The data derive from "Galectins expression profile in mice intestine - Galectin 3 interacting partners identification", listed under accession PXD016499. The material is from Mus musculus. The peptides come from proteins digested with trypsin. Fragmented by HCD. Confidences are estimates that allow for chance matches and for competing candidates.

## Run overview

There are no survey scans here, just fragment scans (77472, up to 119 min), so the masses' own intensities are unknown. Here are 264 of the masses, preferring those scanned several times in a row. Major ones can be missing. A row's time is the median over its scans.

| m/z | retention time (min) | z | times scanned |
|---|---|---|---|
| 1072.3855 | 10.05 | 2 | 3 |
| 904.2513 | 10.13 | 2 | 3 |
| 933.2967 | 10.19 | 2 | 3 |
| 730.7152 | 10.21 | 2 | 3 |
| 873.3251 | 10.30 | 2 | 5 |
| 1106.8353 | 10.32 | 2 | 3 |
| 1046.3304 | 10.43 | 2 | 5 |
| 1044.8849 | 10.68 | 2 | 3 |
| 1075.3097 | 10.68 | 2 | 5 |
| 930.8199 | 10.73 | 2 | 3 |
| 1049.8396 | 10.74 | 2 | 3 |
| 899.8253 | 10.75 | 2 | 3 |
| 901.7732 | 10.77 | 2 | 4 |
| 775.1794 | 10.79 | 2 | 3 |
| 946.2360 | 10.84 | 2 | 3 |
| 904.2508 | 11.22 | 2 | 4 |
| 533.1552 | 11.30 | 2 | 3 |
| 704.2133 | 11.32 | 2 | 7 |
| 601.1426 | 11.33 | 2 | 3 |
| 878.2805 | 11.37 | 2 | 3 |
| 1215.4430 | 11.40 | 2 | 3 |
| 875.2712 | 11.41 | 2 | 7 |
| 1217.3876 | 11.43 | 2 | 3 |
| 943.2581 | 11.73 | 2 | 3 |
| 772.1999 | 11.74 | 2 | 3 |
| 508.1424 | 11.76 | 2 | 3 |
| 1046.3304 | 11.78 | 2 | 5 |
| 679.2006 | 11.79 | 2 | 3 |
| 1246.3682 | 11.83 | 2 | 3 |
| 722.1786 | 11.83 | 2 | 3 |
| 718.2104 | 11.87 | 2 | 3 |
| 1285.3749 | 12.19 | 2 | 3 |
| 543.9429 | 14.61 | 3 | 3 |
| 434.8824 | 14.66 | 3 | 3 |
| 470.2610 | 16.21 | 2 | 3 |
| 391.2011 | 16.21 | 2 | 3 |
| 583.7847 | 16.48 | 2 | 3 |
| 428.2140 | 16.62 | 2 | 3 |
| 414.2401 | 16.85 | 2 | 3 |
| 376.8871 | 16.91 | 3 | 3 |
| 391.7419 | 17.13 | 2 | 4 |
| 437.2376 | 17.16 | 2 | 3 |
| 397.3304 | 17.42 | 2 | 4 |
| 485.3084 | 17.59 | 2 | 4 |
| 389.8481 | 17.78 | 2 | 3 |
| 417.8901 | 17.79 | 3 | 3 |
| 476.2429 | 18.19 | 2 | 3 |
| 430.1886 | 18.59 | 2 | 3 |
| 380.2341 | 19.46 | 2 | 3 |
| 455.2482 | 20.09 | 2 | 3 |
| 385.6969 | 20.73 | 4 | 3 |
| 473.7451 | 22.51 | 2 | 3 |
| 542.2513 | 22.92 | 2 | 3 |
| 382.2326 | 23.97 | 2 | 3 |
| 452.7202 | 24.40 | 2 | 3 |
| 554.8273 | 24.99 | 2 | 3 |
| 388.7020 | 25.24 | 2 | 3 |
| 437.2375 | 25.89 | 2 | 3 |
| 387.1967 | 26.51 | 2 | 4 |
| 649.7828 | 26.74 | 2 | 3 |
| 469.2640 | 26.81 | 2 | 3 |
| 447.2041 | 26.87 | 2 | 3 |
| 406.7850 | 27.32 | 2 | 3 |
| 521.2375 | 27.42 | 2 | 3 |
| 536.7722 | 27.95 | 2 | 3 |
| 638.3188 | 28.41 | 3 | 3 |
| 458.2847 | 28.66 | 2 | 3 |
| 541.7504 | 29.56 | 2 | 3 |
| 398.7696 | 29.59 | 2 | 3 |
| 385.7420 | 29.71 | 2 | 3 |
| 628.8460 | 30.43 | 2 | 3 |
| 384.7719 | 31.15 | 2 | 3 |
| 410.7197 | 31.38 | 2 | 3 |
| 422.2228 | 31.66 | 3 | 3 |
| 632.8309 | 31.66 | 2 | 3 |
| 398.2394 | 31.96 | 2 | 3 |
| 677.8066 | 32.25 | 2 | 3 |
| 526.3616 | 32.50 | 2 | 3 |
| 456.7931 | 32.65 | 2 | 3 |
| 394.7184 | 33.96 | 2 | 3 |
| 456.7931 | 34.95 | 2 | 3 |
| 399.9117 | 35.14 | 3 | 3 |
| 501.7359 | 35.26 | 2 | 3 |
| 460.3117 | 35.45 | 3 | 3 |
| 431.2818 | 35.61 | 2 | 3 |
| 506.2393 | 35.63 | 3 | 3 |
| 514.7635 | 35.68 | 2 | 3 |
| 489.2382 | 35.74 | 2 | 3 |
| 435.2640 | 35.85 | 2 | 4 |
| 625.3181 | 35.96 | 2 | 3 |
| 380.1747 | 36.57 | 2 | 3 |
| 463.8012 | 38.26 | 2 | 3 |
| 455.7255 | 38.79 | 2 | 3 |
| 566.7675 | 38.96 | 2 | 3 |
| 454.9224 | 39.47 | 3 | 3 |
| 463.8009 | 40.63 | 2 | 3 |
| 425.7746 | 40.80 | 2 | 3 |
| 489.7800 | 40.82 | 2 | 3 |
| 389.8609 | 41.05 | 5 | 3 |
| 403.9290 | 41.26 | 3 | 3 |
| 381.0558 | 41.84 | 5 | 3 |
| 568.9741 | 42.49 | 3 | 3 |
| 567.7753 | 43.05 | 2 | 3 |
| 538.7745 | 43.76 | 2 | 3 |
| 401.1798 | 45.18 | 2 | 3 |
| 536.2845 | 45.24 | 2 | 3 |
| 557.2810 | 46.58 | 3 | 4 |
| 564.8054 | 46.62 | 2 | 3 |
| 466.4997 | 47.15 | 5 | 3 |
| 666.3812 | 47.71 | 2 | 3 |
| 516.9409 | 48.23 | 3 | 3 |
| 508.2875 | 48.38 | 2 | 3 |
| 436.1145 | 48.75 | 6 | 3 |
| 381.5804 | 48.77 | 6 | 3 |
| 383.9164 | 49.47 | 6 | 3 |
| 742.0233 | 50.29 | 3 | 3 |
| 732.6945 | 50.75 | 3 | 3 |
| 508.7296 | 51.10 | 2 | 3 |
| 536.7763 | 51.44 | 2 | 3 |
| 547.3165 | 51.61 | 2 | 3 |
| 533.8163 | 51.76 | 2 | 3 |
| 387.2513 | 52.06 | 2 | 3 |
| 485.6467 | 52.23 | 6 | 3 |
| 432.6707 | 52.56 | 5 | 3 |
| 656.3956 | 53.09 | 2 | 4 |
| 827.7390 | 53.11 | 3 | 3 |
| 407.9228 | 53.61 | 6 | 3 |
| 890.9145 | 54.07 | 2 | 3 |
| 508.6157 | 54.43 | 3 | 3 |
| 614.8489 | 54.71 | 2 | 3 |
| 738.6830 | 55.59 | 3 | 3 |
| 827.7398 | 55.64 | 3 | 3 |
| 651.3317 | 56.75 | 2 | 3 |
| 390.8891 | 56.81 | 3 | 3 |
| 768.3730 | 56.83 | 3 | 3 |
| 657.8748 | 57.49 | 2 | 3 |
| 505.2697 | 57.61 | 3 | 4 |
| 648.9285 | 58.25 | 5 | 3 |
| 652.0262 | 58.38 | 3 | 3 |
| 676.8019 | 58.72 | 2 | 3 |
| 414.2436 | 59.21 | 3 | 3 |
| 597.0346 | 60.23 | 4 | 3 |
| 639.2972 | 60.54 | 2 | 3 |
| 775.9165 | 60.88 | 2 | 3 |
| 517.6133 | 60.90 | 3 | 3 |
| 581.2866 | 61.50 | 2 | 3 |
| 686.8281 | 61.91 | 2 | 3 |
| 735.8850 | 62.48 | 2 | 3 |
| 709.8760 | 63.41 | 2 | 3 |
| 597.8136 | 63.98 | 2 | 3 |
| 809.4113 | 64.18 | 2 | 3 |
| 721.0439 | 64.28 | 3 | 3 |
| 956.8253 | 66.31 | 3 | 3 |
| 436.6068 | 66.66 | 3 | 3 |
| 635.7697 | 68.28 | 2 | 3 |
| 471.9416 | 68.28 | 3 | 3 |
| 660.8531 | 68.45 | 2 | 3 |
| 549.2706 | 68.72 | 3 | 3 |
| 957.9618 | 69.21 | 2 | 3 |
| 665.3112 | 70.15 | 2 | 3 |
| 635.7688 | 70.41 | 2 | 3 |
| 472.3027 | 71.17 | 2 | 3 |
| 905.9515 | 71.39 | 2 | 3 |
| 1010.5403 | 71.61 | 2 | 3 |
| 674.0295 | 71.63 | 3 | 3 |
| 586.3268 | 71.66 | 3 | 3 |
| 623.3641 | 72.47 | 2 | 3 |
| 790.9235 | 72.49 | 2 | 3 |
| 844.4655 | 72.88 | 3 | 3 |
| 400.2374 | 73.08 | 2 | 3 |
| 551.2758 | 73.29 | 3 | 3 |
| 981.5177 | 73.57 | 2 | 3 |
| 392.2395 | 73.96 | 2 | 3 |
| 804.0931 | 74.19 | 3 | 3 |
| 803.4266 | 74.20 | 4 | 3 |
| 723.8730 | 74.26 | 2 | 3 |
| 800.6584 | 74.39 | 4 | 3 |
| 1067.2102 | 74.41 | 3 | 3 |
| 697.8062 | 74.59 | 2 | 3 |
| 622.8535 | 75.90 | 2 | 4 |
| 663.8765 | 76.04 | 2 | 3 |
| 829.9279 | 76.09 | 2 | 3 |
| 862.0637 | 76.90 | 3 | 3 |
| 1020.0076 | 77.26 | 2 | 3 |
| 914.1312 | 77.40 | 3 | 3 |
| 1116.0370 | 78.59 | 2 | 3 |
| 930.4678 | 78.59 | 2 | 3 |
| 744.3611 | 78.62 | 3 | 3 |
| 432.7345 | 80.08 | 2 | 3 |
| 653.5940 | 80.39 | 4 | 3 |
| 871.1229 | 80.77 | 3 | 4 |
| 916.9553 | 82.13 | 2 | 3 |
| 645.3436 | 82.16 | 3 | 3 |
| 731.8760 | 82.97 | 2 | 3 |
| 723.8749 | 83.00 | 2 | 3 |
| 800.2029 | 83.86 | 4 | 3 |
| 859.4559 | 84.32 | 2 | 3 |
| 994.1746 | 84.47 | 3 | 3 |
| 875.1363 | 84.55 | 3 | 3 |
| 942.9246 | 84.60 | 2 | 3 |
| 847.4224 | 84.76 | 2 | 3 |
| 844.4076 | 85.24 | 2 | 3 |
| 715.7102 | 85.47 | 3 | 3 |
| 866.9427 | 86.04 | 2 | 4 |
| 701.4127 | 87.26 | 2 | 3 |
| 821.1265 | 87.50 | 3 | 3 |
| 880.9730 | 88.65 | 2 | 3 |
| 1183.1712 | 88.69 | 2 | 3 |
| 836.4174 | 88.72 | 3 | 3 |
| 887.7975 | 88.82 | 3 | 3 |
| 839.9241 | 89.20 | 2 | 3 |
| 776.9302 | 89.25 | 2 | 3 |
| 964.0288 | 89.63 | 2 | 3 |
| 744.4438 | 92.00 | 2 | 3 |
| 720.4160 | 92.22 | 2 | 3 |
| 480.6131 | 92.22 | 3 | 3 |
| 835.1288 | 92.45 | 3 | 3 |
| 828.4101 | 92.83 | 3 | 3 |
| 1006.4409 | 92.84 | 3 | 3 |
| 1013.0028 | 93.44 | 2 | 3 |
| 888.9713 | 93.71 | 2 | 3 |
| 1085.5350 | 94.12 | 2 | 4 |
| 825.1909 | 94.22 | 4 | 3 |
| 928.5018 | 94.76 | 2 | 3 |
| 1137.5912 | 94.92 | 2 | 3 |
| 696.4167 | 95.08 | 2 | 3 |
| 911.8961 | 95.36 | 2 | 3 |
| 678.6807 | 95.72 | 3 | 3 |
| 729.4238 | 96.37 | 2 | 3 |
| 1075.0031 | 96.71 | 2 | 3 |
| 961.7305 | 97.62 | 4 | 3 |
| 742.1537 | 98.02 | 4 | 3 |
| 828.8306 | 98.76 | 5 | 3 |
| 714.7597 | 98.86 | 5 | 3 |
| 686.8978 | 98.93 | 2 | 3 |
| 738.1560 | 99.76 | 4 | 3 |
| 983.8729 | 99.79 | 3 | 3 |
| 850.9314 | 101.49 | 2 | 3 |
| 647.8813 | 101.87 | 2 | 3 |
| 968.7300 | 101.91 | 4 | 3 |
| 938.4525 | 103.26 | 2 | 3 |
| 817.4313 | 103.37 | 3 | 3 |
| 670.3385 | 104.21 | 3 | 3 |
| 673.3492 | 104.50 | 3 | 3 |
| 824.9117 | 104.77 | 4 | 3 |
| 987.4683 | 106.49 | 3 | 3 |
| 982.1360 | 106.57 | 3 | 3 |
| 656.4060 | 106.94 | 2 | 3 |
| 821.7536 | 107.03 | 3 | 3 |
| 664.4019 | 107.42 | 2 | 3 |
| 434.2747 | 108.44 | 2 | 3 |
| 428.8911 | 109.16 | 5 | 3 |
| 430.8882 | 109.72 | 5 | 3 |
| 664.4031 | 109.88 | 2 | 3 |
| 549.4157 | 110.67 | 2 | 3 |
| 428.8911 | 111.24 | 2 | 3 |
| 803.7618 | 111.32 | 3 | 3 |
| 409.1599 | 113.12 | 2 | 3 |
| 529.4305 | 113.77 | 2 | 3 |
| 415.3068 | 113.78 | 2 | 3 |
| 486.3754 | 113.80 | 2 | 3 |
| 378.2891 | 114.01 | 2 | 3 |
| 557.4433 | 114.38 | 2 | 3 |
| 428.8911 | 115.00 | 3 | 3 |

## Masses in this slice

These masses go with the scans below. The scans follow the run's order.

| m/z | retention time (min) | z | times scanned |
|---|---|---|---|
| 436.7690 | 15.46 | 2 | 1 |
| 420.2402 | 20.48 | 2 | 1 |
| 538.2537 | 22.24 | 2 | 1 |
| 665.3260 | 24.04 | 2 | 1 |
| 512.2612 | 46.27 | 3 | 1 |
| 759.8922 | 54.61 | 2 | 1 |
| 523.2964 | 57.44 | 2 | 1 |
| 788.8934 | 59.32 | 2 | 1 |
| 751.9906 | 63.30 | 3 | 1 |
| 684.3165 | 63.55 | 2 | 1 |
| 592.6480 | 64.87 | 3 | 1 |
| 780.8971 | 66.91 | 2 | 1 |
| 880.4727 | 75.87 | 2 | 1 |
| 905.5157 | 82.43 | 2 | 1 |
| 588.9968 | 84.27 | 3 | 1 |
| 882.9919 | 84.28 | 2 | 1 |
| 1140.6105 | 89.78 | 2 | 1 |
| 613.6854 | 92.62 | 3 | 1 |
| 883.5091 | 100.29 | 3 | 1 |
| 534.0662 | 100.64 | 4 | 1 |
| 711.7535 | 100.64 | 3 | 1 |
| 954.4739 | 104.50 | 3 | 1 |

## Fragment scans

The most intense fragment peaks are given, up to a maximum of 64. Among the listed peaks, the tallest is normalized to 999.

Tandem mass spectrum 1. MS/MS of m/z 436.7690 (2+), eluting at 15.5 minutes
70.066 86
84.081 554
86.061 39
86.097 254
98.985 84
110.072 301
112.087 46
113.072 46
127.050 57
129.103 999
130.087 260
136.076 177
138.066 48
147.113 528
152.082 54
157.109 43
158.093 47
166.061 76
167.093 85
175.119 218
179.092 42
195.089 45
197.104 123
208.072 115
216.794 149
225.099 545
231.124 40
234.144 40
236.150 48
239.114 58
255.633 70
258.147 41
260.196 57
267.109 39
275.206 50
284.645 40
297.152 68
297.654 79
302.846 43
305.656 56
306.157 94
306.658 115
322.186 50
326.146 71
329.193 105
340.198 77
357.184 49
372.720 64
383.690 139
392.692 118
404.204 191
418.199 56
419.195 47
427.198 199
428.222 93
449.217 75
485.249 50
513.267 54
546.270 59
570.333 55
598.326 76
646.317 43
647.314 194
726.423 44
Candidates, best first:
1. RAEQLKK: possible
Peak annotations: 129.103 = y1-H2O+; 84.081 = immonium K-NH3; 147.113 = y1+; 130.087 = y1-NH3+; 86.097 = immonium L/I; 329.193 = a3+; 598.326 = b5+; 570.333 = a5+; 275.206 = y2+; 485.249 = b4+; 357.184 = b3+; 112.087 = immonium R-NH3; 726.423 = b6+

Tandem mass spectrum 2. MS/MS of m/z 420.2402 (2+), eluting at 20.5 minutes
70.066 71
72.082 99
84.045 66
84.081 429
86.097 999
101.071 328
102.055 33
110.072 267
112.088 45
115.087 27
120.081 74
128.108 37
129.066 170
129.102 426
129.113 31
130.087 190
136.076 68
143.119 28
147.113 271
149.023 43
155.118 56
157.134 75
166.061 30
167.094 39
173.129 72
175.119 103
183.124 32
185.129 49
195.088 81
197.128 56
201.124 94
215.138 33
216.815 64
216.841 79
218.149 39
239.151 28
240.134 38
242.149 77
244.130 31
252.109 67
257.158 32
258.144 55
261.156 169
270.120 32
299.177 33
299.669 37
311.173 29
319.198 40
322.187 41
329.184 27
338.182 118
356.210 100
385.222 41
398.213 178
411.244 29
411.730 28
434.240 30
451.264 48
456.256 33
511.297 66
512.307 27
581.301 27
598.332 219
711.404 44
Candidates, best first:
1. GALSIHNK: confident
Peak annotations: 86.097 = immonium L/I; 84.081 = immonium K-NH3; 129.102 = y1-H2O+; 101.071 = a2+; 147.113 = y1+; 110.072 = immonium H; 598.332 = y5+; 130.087 = y1-NH3+; 398.213 = y3+; 129.066 = b2+; 261.156 = y2+; 338.182 = b7-H2O++; 356.210 = y6++; 201.124 = internal-LS; 242.149 = b3+; 157.134 = internal-AL-CO; 173.129 = internal-LS-CO; 252.109 = internal-HN; 511.297 = y4+; 185.129 = internal-AL; 451.264 = internal-LSIH; 711.404 = y6+; 299.669 = y5++; 244.130 = y2-NH3+; 311.173 = b4-H2O+; 411.730 = prec-NH3++; 581.301 = y5-NH3+; 329.184 = b4+

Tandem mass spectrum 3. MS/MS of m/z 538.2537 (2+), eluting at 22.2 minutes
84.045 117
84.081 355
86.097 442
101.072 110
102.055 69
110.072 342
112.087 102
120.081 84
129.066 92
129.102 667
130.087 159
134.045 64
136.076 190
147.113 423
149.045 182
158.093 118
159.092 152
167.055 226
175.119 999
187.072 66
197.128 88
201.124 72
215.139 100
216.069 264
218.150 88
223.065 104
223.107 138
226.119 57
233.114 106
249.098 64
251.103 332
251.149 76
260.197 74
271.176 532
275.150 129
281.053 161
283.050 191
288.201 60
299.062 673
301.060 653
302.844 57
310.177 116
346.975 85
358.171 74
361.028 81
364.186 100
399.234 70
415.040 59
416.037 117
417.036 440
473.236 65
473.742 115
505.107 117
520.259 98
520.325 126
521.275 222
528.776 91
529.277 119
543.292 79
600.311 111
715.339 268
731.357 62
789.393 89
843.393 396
Candidates, best first:
1. RIEGSGDQVD: likely
Peak annotations: 86.097 = immonium L/I; 843.393 = b8+; 715.339 = b7+; 84.045 = immonium E-H2O; 600.311 = b6+; 101.072 = immonium Q; 233.114 = y2+; 112.087 = immonium R-NH3; 543.292 = b5+; 358.171 = b7++; 399.234 = b3+; 102.055 = immonium E; 134.045 = y1+

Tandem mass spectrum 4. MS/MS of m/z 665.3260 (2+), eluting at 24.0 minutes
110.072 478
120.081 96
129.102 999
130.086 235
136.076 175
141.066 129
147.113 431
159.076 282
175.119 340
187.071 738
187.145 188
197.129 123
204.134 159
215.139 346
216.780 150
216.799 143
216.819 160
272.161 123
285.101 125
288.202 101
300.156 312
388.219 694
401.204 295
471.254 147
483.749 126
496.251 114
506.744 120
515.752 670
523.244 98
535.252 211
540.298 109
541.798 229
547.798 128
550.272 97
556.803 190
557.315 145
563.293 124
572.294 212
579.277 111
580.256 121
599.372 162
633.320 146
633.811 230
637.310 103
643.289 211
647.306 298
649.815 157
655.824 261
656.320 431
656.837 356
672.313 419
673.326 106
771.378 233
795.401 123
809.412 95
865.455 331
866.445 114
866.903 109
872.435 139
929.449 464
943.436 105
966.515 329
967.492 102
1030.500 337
Candidates, best first:
1. GEITGTVHM(+15.99)PSGK: confident
Peak annotations: 129.102 = y1-H2O+; 187.071 = b2+; 388.219 = y4+; 515.752 = y10++; 110.072 = immonium H; 929.449 = y9+; 656.320 = prec-H2O++; 147.113 = y1+; 672.313 = y6+; 215.139 = internal-IT; 1030.500 = y10+; 865.455 = y9-CH4SO+; 300.156 = b3+; 401.204 = b4+; 159.076 = a2+; 130.086 = y1-NH3+; 771.378 = y7+; 572.294 = y11++; 535.252 = y5+; 187.145 = internal-IT-CO; 204.134 = y2+; 471.254 = y5-CH4SO+; 872.435 = y8+; 285.101 = internal-HM(+15.99); 563.293 = y11-H2O++; 197.129 = internal-IT-H2O; 795.401 = b8+; 272.161 = a3+; 506.744 = y10-H2O++; 540.298 = y11-CH4SO++

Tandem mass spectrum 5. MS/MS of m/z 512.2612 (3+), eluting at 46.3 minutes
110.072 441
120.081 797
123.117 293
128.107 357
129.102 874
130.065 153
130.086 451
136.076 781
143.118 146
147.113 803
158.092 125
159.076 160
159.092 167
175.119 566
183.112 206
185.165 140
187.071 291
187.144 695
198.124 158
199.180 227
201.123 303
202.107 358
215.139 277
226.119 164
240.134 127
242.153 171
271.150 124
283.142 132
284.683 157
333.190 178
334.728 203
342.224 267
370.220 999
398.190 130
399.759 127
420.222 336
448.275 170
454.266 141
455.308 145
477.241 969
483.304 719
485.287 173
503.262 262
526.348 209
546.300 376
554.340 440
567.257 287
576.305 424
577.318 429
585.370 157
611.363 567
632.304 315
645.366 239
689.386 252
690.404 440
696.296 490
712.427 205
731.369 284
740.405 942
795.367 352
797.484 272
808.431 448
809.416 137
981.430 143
Candidates, best first:
1. RNVLAGEVEM(+15.99)SWK: confident
Peak annotations: 370.220 = b3+; 740.405 = b7+; 129.102 = y1-H2O+; 147.113 = y1+; 483.304 = b4+; 611.363 = b6+; 696.296 = y5+; 130.086 = y1-NH3+; 554.340 = b5+; 795.367 = y6+; 420.222 = y3+; 632.304 = y5-CH4SO+; 567.257 = y4+; 731.369 = y6-CH4SO+; 342.224 = a3+; 503.262 = y4-CH4SO+; 333.190 = y2+; 242.153 = b4++; 159.092 = immonium W; 455.308 = a4+; 981.430 = y8+; 398.190 = y6++; 271.150 = b2+

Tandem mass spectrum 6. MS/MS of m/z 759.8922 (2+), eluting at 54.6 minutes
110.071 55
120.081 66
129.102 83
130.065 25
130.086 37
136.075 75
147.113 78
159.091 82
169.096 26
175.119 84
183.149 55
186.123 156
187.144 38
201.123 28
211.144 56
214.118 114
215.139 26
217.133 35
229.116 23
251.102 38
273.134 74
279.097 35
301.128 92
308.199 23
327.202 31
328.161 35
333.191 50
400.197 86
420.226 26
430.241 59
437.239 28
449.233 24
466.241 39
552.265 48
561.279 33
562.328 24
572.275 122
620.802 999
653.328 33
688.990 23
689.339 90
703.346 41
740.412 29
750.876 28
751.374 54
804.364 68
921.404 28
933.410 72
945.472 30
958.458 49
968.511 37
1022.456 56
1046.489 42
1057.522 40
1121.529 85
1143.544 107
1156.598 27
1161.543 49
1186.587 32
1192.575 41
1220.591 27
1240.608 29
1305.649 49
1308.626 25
Candidates, best first: unassigned
Seems to contain ions of: YDPPLEDGAMPSAR (2+), giving 175.119 = y1+; 279.097 = b2+; 333.191 = y3+; 430.241 = y4+; 561.279 = y5+; 689.339 = y7+; 804.364 = y8+; 933.410 = y9+; 1046.489 = y10+; 1143.544 = y11+

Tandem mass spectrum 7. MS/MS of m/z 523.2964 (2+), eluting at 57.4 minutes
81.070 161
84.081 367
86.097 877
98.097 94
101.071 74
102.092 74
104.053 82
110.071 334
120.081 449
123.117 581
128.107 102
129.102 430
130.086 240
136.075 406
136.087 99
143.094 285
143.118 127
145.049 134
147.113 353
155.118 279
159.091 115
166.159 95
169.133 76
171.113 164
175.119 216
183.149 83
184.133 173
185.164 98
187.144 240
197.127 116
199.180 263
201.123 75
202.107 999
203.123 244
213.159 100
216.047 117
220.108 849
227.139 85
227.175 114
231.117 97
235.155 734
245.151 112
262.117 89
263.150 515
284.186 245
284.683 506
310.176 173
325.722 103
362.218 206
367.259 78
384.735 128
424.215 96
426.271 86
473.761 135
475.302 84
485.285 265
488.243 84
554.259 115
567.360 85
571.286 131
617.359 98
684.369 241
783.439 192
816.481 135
Candidates, best first:
1. (+26.02)-VHVIFNYK: likely
Peak annotations: 86.097 = immonium L/I; 235.155 = a2+; 263.150 = b2+; 120.081 = immonium F; 129.102 = y1-H2O+; 136.075 = immonium Y; 84.081 = immonium K-NH3; 147.113 = y1+; 110.071 = immonium H; 684.369 = y5+; 130.086 = y1-NH3+; 362.218 = b3+; 783.439 = y6+; 310.176 = y2+; 571.286 = y4+; 554.259 = y4-NH3+; 424.215 = y3+; 98.097 = a1+; 475.302 = b4+

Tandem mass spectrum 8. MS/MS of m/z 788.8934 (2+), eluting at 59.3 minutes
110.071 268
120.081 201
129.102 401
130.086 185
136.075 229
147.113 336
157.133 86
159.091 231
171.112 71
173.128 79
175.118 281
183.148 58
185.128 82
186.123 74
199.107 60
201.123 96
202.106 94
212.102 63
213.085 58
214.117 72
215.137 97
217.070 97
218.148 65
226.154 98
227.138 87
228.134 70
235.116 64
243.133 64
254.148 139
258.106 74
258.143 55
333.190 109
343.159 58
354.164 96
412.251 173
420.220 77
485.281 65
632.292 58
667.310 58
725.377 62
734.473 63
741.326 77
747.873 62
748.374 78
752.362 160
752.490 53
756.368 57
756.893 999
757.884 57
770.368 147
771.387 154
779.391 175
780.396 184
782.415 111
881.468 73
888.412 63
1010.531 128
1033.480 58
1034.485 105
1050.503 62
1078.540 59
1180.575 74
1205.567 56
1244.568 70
Against scan 5, this peptide measures about 42.01 Da heavier. The peaks in common include scan 5's y1+, y2+ and y3+. Moved by the same mass: that scan's b7+ to 782.415.
Candidates, best first:
1. (+42.01)-RNVLAGEVEM(+15.99)SWK: likely
Peak annotations: 756.893 = prec-CH4SO++; 129.102 = y1-H2O+; 147.113 = y1+; 159.091 = immonium W; 130.086 = y1-NH3+; 1010.531 = b9+; 782.415 = b7+; 333.190 = y2+; 420.220 = y3+; 881.468 = b8+

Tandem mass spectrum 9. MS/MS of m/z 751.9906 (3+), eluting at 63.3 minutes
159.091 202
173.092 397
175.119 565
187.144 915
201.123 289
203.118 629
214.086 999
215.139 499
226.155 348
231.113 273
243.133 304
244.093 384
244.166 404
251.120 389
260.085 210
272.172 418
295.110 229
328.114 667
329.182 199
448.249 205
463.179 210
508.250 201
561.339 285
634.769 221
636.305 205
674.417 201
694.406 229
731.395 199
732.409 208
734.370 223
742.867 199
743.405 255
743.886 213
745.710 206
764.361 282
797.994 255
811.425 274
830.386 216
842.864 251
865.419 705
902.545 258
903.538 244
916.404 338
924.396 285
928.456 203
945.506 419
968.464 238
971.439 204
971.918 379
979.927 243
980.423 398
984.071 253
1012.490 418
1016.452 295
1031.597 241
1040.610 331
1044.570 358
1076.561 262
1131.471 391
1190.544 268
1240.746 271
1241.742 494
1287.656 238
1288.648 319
Candidates, best first:
1. FM(+15.99)QFSSLEHDGEYYMTPR: confident
Peak annotations: 175.119 = y1+; 272.172 = y2+; 980.423 = y16++; 1131.471 = y9+; 971.918 = y16-NH3++; 916.404 = y15++; 1016.452 = y8+; 231.113 = b2-CH4SO+; 842.864 = y14++; 295.110 = b2+; 634.769 = y10++; 830.386 = y6+; 971.439 = y16-H2O++

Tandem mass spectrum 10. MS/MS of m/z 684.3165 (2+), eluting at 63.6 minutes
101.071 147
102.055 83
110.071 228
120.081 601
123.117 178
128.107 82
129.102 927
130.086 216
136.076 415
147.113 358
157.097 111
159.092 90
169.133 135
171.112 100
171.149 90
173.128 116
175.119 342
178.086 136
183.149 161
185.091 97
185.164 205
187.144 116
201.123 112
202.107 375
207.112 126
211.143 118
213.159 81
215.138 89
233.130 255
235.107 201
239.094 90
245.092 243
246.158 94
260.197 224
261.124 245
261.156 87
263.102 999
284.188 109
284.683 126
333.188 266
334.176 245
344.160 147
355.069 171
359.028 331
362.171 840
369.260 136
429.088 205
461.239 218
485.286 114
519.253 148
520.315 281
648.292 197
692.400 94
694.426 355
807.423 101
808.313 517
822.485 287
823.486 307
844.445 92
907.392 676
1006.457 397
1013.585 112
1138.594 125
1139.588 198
Candidates, best first:
1. (+42.01)-YGVVVC(+57.02)EADTGR: likely
Peak annotations: 263.102 = b2+; 362.171 = b3+; 907.392 = y8+; 136.076 = immonium Y; 1006.457 = y9+; 175.119 = y1+; 333.188 = y3+; 334.176 = a3+; 245.092 = b2-H2O+; 461.239 = b4+; 235.107 = a2+; 648.292 = y6+; 519.253 = y5+; 344.160 = b3-H2O+; 178.086 = a1+; 102.055 = immonium E

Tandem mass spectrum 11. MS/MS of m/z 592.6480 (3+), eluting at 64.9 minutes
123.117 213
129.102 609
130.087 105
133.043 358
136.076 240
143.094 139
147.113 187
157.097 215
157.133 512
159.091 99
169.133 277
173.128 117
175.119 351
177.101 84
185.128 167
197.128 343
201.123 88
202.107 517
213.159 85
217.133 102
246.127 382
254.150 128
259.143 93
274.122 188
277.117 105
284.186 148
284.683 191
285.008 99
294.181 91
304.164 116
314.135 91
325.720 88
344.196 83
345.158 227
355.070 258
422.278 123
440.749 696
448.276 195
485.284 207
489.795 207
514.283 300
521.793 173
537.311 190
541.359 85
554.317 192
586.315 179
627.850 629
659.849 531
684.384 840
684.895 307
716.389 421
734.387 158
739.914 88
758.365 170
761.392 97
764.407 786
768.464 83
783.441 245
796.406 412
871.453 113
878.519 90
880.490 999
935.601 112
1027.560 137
Candidates, best first:
1. ALC(+57.02)LFEM(+15.99)PTGVPLRR: confident
Peak annotations: 764.407 = y13-CH4SO++; 627.850 = y11-CH4SO++; 659.849 = y11++; 157.133 = a2+; 716.389 = y12++; 796.406 = y13++; 133.043 = immonium C(cam); 175.119 = y1+; 345.158 = b3+; 489.795 = y9-CH4SO++; 448.276 = y8++; 554.317 = y10-CH4SO++; 586.315 = y10++; 521.793 = y9++; 185.128 = b2+; 254.150 = internal-GVP; 878.519 = y8-NH3+; 541.359 = y4+

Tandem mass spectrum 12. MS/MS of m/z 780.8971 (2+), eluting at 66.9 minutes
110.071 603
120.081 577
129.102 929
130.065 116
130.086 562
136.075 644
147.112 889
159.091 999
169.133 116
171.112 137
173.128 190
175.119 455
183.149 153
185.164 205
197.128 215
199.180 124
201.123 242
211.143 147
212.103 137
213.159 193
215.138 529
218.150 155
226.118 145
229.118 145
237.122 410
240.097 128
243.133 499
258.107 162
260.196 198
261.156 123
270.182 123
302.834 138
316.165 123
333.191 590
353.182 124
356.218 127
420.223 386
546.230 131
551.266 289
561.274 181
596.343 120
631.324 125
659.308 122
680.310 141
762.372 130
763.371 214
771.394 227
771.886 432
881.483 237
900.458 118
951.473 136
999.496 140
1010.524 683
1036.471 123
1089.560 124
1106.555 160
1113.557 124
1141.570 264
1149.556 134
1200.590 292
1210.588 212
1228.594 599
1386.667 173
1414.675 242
Relative to scan 5, the neutral mass is about 26.02 Da heavier. Shared peaks include scan 5's y1+, y2+ and y3+.
Candidates, best first:
1. (+42.01)-RNVLAGEVEMSWK: likely
Peak annotations: 159.091 = immonium W; 129.102 = y1-H2O+; 147.112 = y1+; 1010.524 = b9+; 1228.594 = b11+; 333.191 = y2+; 130.086 = y1-NH3+; 771.886 = prec-H2O++; 420.223 = y3+; 551.266 = y4+; 1141.570 = b10+; 1414.675 = b12+; 881.483 = b8+; 1210.588 = b11-H2O+; 258.107 = internal-AGE; 680.310 = y5+; 1149.556 = y10+; 240.097 = internal-AGE-H2O; 316.165 = y2-NH3+; 1036.471 = y9+; 596.343 = b5+

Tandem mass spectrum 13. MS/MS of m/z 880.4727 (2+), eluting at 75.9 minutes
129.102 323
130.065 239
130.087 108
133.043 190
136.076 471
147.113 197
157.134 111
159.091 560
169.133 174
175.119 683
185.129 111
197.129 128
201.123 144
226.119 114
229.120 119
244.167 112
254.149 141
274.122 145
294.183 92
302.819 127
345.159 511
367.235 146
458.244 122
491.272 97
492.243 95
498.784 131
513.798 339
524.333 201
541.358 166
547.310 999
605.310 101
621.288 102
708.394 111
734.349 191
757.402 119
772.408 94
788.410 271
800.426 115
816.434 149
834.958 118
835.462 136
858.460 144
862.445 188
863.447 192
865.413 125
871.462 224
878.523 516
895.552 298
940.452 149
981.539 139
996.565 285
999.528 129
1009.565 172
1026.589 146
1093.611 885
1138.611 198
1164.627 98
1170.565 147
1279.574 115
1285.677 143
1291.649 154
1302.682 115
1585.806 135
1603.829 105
Compared with scan 11, the neutral mass is about 15.99 Da lighter. Shared peaks include scan 11's b2+, b3+, y1+ and y4+. Shifted by that mass, divided by the ion's charge: scan 11's y9++ to 513.798, y12++ to 708.394, y13++ to 788.410.
Candidates, best first:
1. ALC(+57.02)LFEMPTGVPLRR: confident
Peak annotations: 175.119 = y1+; 878.523 = y8-NH3+; 345.159 = b3+; 513.798 = y9++; 895.552 = y8+; 788.410 = y13++; 871.462 = prec-H2O++; 524.333 = y4-NH3+; 1138.611 = y10-NH3+; 734.349 = b6+; 133.043 = immonium C(cam); 1009.565 = y9-NH3+; 541.358 = y4+; 1026.589 = y9+; 367.235 = internal-GVPL; 1285.677 = y11-NH3+; 254.149 = internal-GVP; 1585.806 = b14+; 458.244 = b4+; 1302.682 = y11+; 185.129 = b2+; 157.134 = a2+; 708.394 = y12++; 605.310 = b5+

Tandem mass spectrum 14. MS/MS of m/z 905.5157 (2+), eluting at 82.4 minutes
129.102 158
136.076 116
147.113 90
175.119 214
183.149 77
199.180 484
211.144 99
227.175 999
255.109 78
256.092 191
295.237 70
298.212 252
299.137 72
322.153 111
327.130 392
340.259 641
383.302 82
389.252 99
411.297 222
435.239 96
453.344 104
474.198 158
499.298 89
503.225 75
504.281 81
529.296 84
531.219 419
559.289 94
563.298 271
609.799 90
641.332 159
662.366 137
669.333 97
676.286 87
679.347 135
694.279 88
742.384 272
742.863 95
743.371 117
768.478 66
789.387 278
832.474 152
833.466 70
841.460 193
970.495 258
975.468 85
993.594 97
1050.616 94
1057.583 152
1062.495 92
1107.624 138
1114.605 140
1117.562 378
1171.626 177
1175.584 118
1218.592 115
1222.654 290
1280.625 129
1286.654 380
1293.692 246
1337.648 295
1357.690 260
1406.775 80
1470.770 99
Candidates, best first:
1. LIILAN(+0.98)GGPQGLVQIM(+15.99)R: confident
Peak annotations: 227.175 = b2+; 340.259 = b3+; 199.180 = a2+; 327.130 = internal-N(+0.98)GGP; 1286.654 = y12+; 1222.654 = y12-CH4SO+; 563.298 = y4+; 1357.690 = y13+; 298.212 = internal-ILA; 1293.692 = y13-CH4SO+; 411.297 = internal-IILA; 175.119 = y1+; 1171.626 = y11+; 1057.583 = y9+; 832.474 = y7+; 1114.605 = y10+; 1107.624 = y11-CH4SO+; 662.366 = y5+; 679.347 = y13++; 322.153 = y2+; 453.344 = b4+; 1470.770 = y14+; 435.239 = y3+; 499.298 = y4-CH4SO+; 529.296 = y9++; 1406.775 = y14-CH4SO+; 768.478 = y7-CH4SO+

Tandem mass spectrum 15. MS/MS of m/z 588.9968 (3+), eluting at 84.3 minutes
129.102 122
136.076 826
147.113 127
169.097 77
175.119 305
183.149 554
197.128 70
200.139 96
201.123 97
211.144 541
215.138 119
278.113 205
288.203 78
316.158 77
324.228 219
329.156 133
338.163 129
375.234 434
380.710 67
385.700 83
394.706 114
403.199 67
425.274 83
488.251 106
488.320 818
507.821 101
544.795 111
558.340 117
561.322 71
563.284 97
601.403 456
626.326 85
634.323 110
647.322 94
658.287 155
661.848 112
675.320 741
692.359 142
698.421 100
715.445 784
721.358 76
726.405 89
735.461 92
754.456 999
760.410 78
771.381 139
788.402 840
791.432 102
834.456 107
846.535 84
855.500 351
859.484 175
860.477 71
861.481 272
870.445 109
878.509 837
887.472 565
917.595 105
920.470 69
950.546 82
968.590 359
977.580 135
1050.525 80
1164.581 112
Candidates, best first:
1. QNRFEIVYNLLSLR: confident
Peak annotations: 788.402 = b6+; 878.509 = y7+; 136.076 = immonium Y; 488.320 = y4+; 715.445 = y6+; 675.320 = b5+; 887.472 = b7+; 601.403 = y5+; 375.234 = y3+; 175.119 = y1+; 861.481 = y7-NH3+; 278.113 = internal-YN; 658.287 = b5-NH3+; 771.381 = b6-NH3+; 977.580 = y8+; 329.156 = b5-H2O++; 338.163 = b5++; 394.706 = b6++; 1164.581 = b9+; 870.445 = b7-NH3+; 698.421 = y6-NH3+; 201.123 = internal-LS; 647.322 = a5+; 385.700 = b6-H2O++; 288.203 = y2+; 760.410 = a6+
Likely also present: VNDKNPHVALYALEVMESVVK (4+), giving 147.113 = y1+; 561.322 = y5+; 692.359 = y6+; 791.432 = y7+; 920.470 = y8+

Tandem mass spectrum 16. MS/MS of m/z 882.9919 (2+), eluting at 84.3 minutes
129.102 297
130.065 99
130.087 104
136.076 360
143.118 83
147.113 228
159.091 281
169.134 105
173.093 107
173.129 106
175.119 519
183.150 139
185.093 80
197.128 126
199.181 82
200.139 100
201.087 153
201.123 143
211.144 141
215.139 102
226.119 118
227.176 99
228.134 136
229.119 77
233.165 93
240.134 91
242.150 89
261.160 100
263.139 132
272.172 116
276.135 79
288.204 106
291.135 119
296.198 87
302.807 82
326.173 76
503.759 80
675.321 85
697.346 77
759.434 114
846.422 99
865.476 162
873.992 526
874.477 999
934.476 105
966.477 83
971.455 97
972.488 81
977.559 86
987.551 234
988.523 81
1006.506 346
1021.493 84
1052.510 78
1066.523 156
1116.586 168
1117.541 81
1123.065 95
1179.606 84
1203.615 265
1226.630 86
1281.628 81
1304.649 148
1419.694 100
Same neutral mass as scan 15, in a different charge state and at about the same time. Recurring here: that scan's b5+, y1+, y2+ and y8+.
Candidates, best first:
1. QNRFEIVYNLLSLR: probable
Peak annotations: 874.477 = prec-NH3++; 873.992 = prec-H2O++; 175.119 = y1+; 136.076 = immonium Y; 288.204 = y2+; 977.559 = y8+; 675.321 = b5+

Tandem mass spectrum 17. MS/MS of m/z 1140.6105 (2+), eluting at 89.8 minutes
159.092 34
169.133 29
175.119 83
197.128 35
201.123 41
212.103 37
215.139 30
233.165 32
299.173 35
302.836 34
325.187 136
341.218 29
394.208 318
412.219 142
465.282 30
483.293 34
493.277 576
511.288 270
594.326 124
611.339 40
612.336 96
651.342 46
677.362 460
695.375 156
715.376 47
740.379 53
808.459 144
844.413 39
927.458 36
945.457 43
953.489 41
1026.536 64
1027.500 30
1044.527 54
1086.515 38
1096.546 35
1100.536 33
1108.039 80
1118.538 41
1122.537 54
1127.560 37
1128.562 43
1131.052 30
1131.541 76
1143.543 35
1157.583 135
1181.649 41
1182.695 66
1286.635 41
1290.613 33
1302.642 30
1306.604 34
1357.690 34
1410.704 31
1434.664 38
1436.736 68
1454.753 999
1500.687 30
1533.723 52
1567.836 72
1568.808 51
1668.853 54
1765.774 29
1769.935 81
Candidates, best first:
1. (+26.02)-LGQSVTTIPTVGFNVETVTYK: probable
Peak annotations: 1454.753 = y13+; 493.277 = b5-H2O+; 394.208 = b4-H2O+; 511.288 = b5+; 695.375 = b7-H2O+; 808.459 = b8-H2O+; 412.219 = b4+; 325.187 = b3+; 1157.583 = y10+; 594.326 = b6-H2O+; 612.336 = b6+; 1769.935 = y16+; 1567.836 = y14+; 1436.736 = y13-H2O+; 740.379 = y6+; 201.123 = internal-VT; 953.489 = y8+; 611.339 = y5+; 197.128 = b2+; 1357.690 = y12+; 483.293 = a5+; 215.139 = internal-TI; 169.133 = a2+

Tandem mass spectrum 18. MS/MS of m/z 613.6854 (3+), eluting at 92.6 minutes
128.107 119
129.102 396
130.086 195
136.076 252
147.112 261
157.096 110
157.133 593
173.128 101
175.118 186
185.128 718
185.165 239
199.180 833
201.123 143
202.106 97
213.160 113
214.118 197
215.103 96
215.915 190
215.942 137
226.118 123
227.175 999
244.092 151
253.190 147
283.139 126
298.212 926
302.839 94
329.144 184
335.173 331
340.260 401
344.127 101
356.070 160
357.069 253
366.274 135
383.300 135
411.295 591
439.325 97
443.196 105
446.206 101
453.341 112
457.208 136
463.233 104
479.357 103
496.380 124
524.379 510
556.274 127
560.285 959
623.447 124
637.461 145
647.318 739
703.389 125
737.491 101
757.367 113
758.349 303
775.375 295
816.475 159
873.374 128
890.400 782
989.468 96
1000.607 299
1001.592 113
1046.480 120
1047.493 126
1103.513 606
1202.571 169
Candidates, best first:
1. ALLLLLVGGVDQSPQGMK: confident
Peak annotations: 227.175 = internal-LL; 560.285 = y5+; 298.212 = b3+; 199.180 = internal-LL-CO; 890.400 = y8+; 647.318 = y6+; 185.128 = b2+; 1103.513 = y11+; 157.133 = a2+; 411.295 = b4+; 524.379 = b5+; 340.260 = internal-LLL; 129.102 = y1-H2O+; 335.173 = y3+; 758.349 = y7-NH3+; 775.375 = y7+; 147.112 = y1+; 185.165 = internal-LV-CO; 214.118 = internal-VGG; 130.086 = y1-NH3+; 329.144 = internal-GGVD; 1202.571 = y12+; 244.092 = internal-DQ; 637.461 = b6+; 383.300 = a4+; 873.374 = y8-NH3+; 283.139 = internal-PQG; 226.118 = internal-PQ; 1046.480 = y10+; 213.160 = internal-LV; 757.367 = y7-H2O+; 453.341 = internal-LLLL; 157.096 = internal-VG; 463.233 = y4+; 446.206 = y4-NH3+; 439.325 = internal-LLLV; 215.103 = internal-VD; 989.468 = y9+

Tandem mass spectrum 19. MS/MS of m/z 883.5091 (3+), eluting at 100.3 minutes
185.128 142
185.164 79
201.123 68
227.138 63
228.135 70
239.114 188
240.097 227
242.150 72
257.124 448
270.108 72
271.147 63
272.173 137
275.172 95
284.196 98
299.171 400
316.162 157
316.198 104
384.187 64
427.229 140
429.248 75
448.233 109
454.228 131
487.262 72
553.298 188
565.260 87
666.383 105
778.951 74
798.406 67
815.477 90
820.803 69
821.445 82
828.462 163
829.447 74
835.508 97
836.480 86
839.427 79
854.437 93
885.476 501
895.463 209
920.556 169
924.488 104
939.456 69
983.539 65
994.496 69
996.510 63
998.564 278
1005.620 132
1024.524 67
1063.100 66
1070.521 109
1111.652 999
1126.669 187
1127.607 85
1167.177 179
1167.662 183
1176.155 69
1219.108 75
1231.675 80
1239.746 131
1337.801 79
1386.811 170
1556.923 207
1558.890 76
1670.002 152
Candidates, best first:
1. AVQQPDGLAVLGIFLKIGPASQGLQK: confident
Peak annotations: 1111.652 = y22++; 885.476 = y9+; 257.124 = internal-QQ; 299.171 = b3+; 998.564 = y10+; 1556.923 = y15+; 553.298 = internal-PDGLAV; 1126.669 = y11+; 1167.177 = y23-NH3++; 1386.811 = y13+; 920.556 = y18++; 828.462 = y8+; 1670.002 = y16+; 185.128 = internal-LA; 427.229 = b4+; 1005.620 = y20++; 454.228 = internal-PDGLA; 1239.746 = y12+; 284.196 = internal-LAV; 835.508 = y16++; 275.172 = y2+; 778.951 = y15++; 270.108 = internal-PDG; 242.150 = internal-LQ; 228.135 = internal-VQ; 384.187 = internal-PASQ

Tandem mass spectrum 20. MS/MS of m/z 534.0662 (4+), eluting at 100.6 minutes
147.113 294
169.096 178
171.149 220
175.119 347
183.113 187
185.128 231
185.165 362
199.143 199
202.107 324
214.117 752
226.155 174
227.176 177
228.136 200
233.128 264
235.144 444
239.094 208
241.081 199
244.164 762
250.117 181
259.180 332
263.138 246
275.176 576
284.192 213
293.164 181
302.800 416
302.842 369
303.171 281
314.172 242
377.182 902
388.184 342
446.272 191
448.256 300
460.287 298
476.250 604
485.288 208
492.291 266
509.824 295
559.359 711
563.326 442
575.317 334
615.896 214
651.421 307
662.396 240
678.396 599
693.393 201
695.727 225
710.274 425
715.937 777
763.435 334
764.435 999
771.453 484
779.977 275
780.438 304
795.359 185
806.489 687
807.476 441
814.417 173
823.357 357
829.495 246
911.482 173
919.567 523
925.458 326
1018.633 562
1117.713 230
Candidates, best first:
1. VNYVVQEAIVVIKDIFRK: confident
Peak annotations: 377.182 = b3+; 715.937 = y12++; 214.117 = b2+; 559.359 = y9++; 806.489 = y6+; 476.250 = b4+; 678.396 = y5+; 1018.633 = y8+; 919.567 = y7+; 771.453 = y13-NH3++; 235.144 = internal-YV-CO; 575.317 = b5+; 651.421 = y11++; 448.256 = a4+; 460.287 = y7++; 509.824 = y8++; 147.113 = y1+; 779.977 = y13++; 263.138 = internal-YV; 829.495 = y14++; 314.172 = internal-EAI; 185.128 = internal-AI; 1117.713 = y9+; 171.149 = internal-VV-CO; 615.896 = y10++; 228.136 = internal-VQ; 199.143 = internal-VV; 814.417 = b7-H2O+

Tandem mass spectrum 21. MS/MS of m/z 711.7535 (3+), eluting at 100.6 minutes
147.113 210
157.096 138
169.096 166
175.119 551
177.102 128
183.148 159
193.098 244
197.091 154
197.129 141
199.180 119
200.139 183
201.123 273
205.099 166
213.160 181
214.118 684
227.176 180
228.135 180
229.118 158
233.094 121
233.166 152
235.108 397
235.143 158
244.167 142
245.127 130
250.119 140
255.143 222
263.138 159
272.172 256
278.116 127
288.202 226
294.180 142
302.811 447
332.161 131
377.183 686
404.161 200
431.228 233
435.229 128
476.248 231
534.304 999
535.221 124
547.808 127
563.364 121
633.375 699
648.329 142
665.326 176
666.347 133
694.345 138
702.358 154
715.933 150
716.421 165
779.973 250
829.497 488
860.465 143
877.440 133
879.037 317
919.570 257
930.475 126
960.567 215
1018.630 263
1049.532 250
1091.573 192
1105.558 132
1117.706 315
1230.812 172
The same neutral mass as scan 20, in a different charge state and at about the same time. The peaks in common include scan 20's b4+, y1+, y7+, y8+, y9+, y12++, y13++ and y14++.
Candidates, best first:
1. VNYVVQEAIVVIKDIFRK: confident
Peak annotations: 377.183 = b3+; 214.118 = b2+; 829.497 = y14++; 879.037 = y15++; 1117.706 = y9+; 1018.630 = y8+; 919.570 = y7+; 779.973 = y13++; 476.248 = b4+; 960.567 = y16++; 147.113 = y1+; 197.091 = b2-NH3+; 715.933 = y12++; 563.364 = y4+

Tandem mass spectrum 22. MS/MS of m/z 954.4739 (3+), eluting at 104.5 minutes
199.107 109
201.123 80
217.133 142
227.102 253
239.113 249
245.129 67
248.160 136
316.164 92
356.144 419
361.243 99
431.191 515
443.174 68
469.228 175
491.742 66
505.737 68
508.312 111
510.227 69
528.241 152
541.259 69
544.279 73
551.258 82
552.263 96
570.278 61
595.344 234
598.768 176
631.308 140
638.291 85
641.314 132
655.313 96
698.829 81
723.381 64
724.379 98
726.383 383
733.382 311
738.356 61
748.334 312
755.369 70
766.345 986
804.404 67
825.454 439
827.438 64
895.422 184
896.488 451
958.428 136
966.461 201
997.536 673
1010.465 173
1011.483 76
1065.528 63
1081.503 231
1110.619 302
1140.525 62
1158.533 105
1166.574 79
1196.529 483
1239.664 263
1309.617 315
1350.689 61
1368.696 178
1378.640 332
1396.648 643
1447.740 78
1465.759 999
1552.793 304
Candidates, best first:
1. THPSQSQPFADLSPEELTAVMSFLTK: confident
Peak annotations: 1465.759 = y13+; 766.345 = b7+; 997.536 = y9+; 1396.648 = b13+; 431.191 = internal-SQSQ; 1196.529 = b11+; 896.488 = y8+; 825.454 = y7+; 356.144 = internal-PEE; 726.383 = y6+; 1378.640 = b13-H2O+; 1309.617 = b12+; 748.334 = b7-H2O+; 733.382 = y13++; 1552.793 = y14+; 1110.619 = y10+; 1239.664 = y11+; 227.102 = internal-PE; 239.113 = b2+; 595.344 = y5+; 1081.503 = b10+; 1368.696 = y12+; 598.768 = b11++; 469.228 = internal-PEEL; 1010.465 = b9+; 528.241 = internal-PSQSQ; 217.133 = internal-PF-CO; 631.308 = internal-PFADLS; 248.160 = y2+; 641.314 = internal-PEELTA; 508.312 = y4+; 199.107 = internal-PE-CO; 361.243 = y3+; 724.379 = y13-H2O++; 655.313 = b12++; 316.164 = internal-PFA; 638.291 = b6+; 551.258 = b5+; 698.829 = b13++; 201.123 = internal-LS; 1447.740 = y13-H2O+; 544.279 = internal-PFADL; 541.259 = b10++; 505.737 = b9++; 443.174 = internal-SPEE; 245.129 = internal-PF; 1350.689 = y12-H2O+; 738.356 = b14-H2O++; 570.278 = internal-PEELT

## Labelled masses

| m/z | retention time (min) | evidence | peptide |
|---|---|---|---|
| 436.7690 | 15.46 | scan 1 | RAEQLKK (uncertain) |
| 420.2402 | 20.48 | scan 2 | GALSIHNK |
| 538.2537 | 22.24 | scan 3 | RIEGSGDQVD (uncertain) |
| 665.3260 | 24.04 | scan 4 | GEITGTVHM(+15.99)PSGK |
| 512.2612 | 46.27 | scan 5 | RNVLAGEVEM(+15.99)SWK |
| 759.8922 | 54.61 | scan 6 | unknown |
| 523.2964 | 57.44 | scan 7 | (+26.02)-VHVIFNYK (uncertain) |
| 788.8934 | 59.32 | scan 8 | (+42.01)-RNVLAGEVEM(+15.99)SWK (uncertain) |
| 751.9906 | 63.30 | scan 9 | FM(+15.99)QFSSLEHDGEYYMTPR |
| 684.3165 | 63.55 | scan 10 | (+42.01)-YGVVVC(+57.02)EADTGR (uncertain) |
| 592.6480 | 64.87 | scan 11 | ALC(+57.02)LFEM(+15.99)PTGVPLRR |
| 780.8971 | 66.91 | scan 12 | (+42.01)-RNVLAGEVEMSWK (uncertain) |
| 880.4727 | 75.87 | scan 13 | ALC(+57.02)LFEMPTGVPLRR |
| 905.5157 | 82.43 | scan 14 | LIILAN(+0.98)GGPQGLVQIM(+15.99)R |
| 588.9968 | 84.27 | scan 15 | QNRFEIVYNLLSLR |
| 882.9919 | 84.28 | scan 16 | QNRFEIVYNLLSLR |
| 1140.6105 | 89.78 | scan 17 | (+26.02)-LGQSVTTIPTVGFNVETVTYK |
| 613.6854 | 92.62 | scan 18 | ALLLLLVGGVDQSPQGMK |
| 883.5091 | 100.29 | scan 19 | AVQQPDGLAVLGIFLKIGPASQGLQK |
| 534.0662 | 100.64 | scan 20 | VNYVVQEAIVVIKDIFRK |
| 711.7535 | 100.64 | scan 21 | VNYVVQEAIVVIKDIFRK |
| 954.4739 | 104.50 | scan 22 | THPSQSQPFADLSPEELTAVMSFLTK |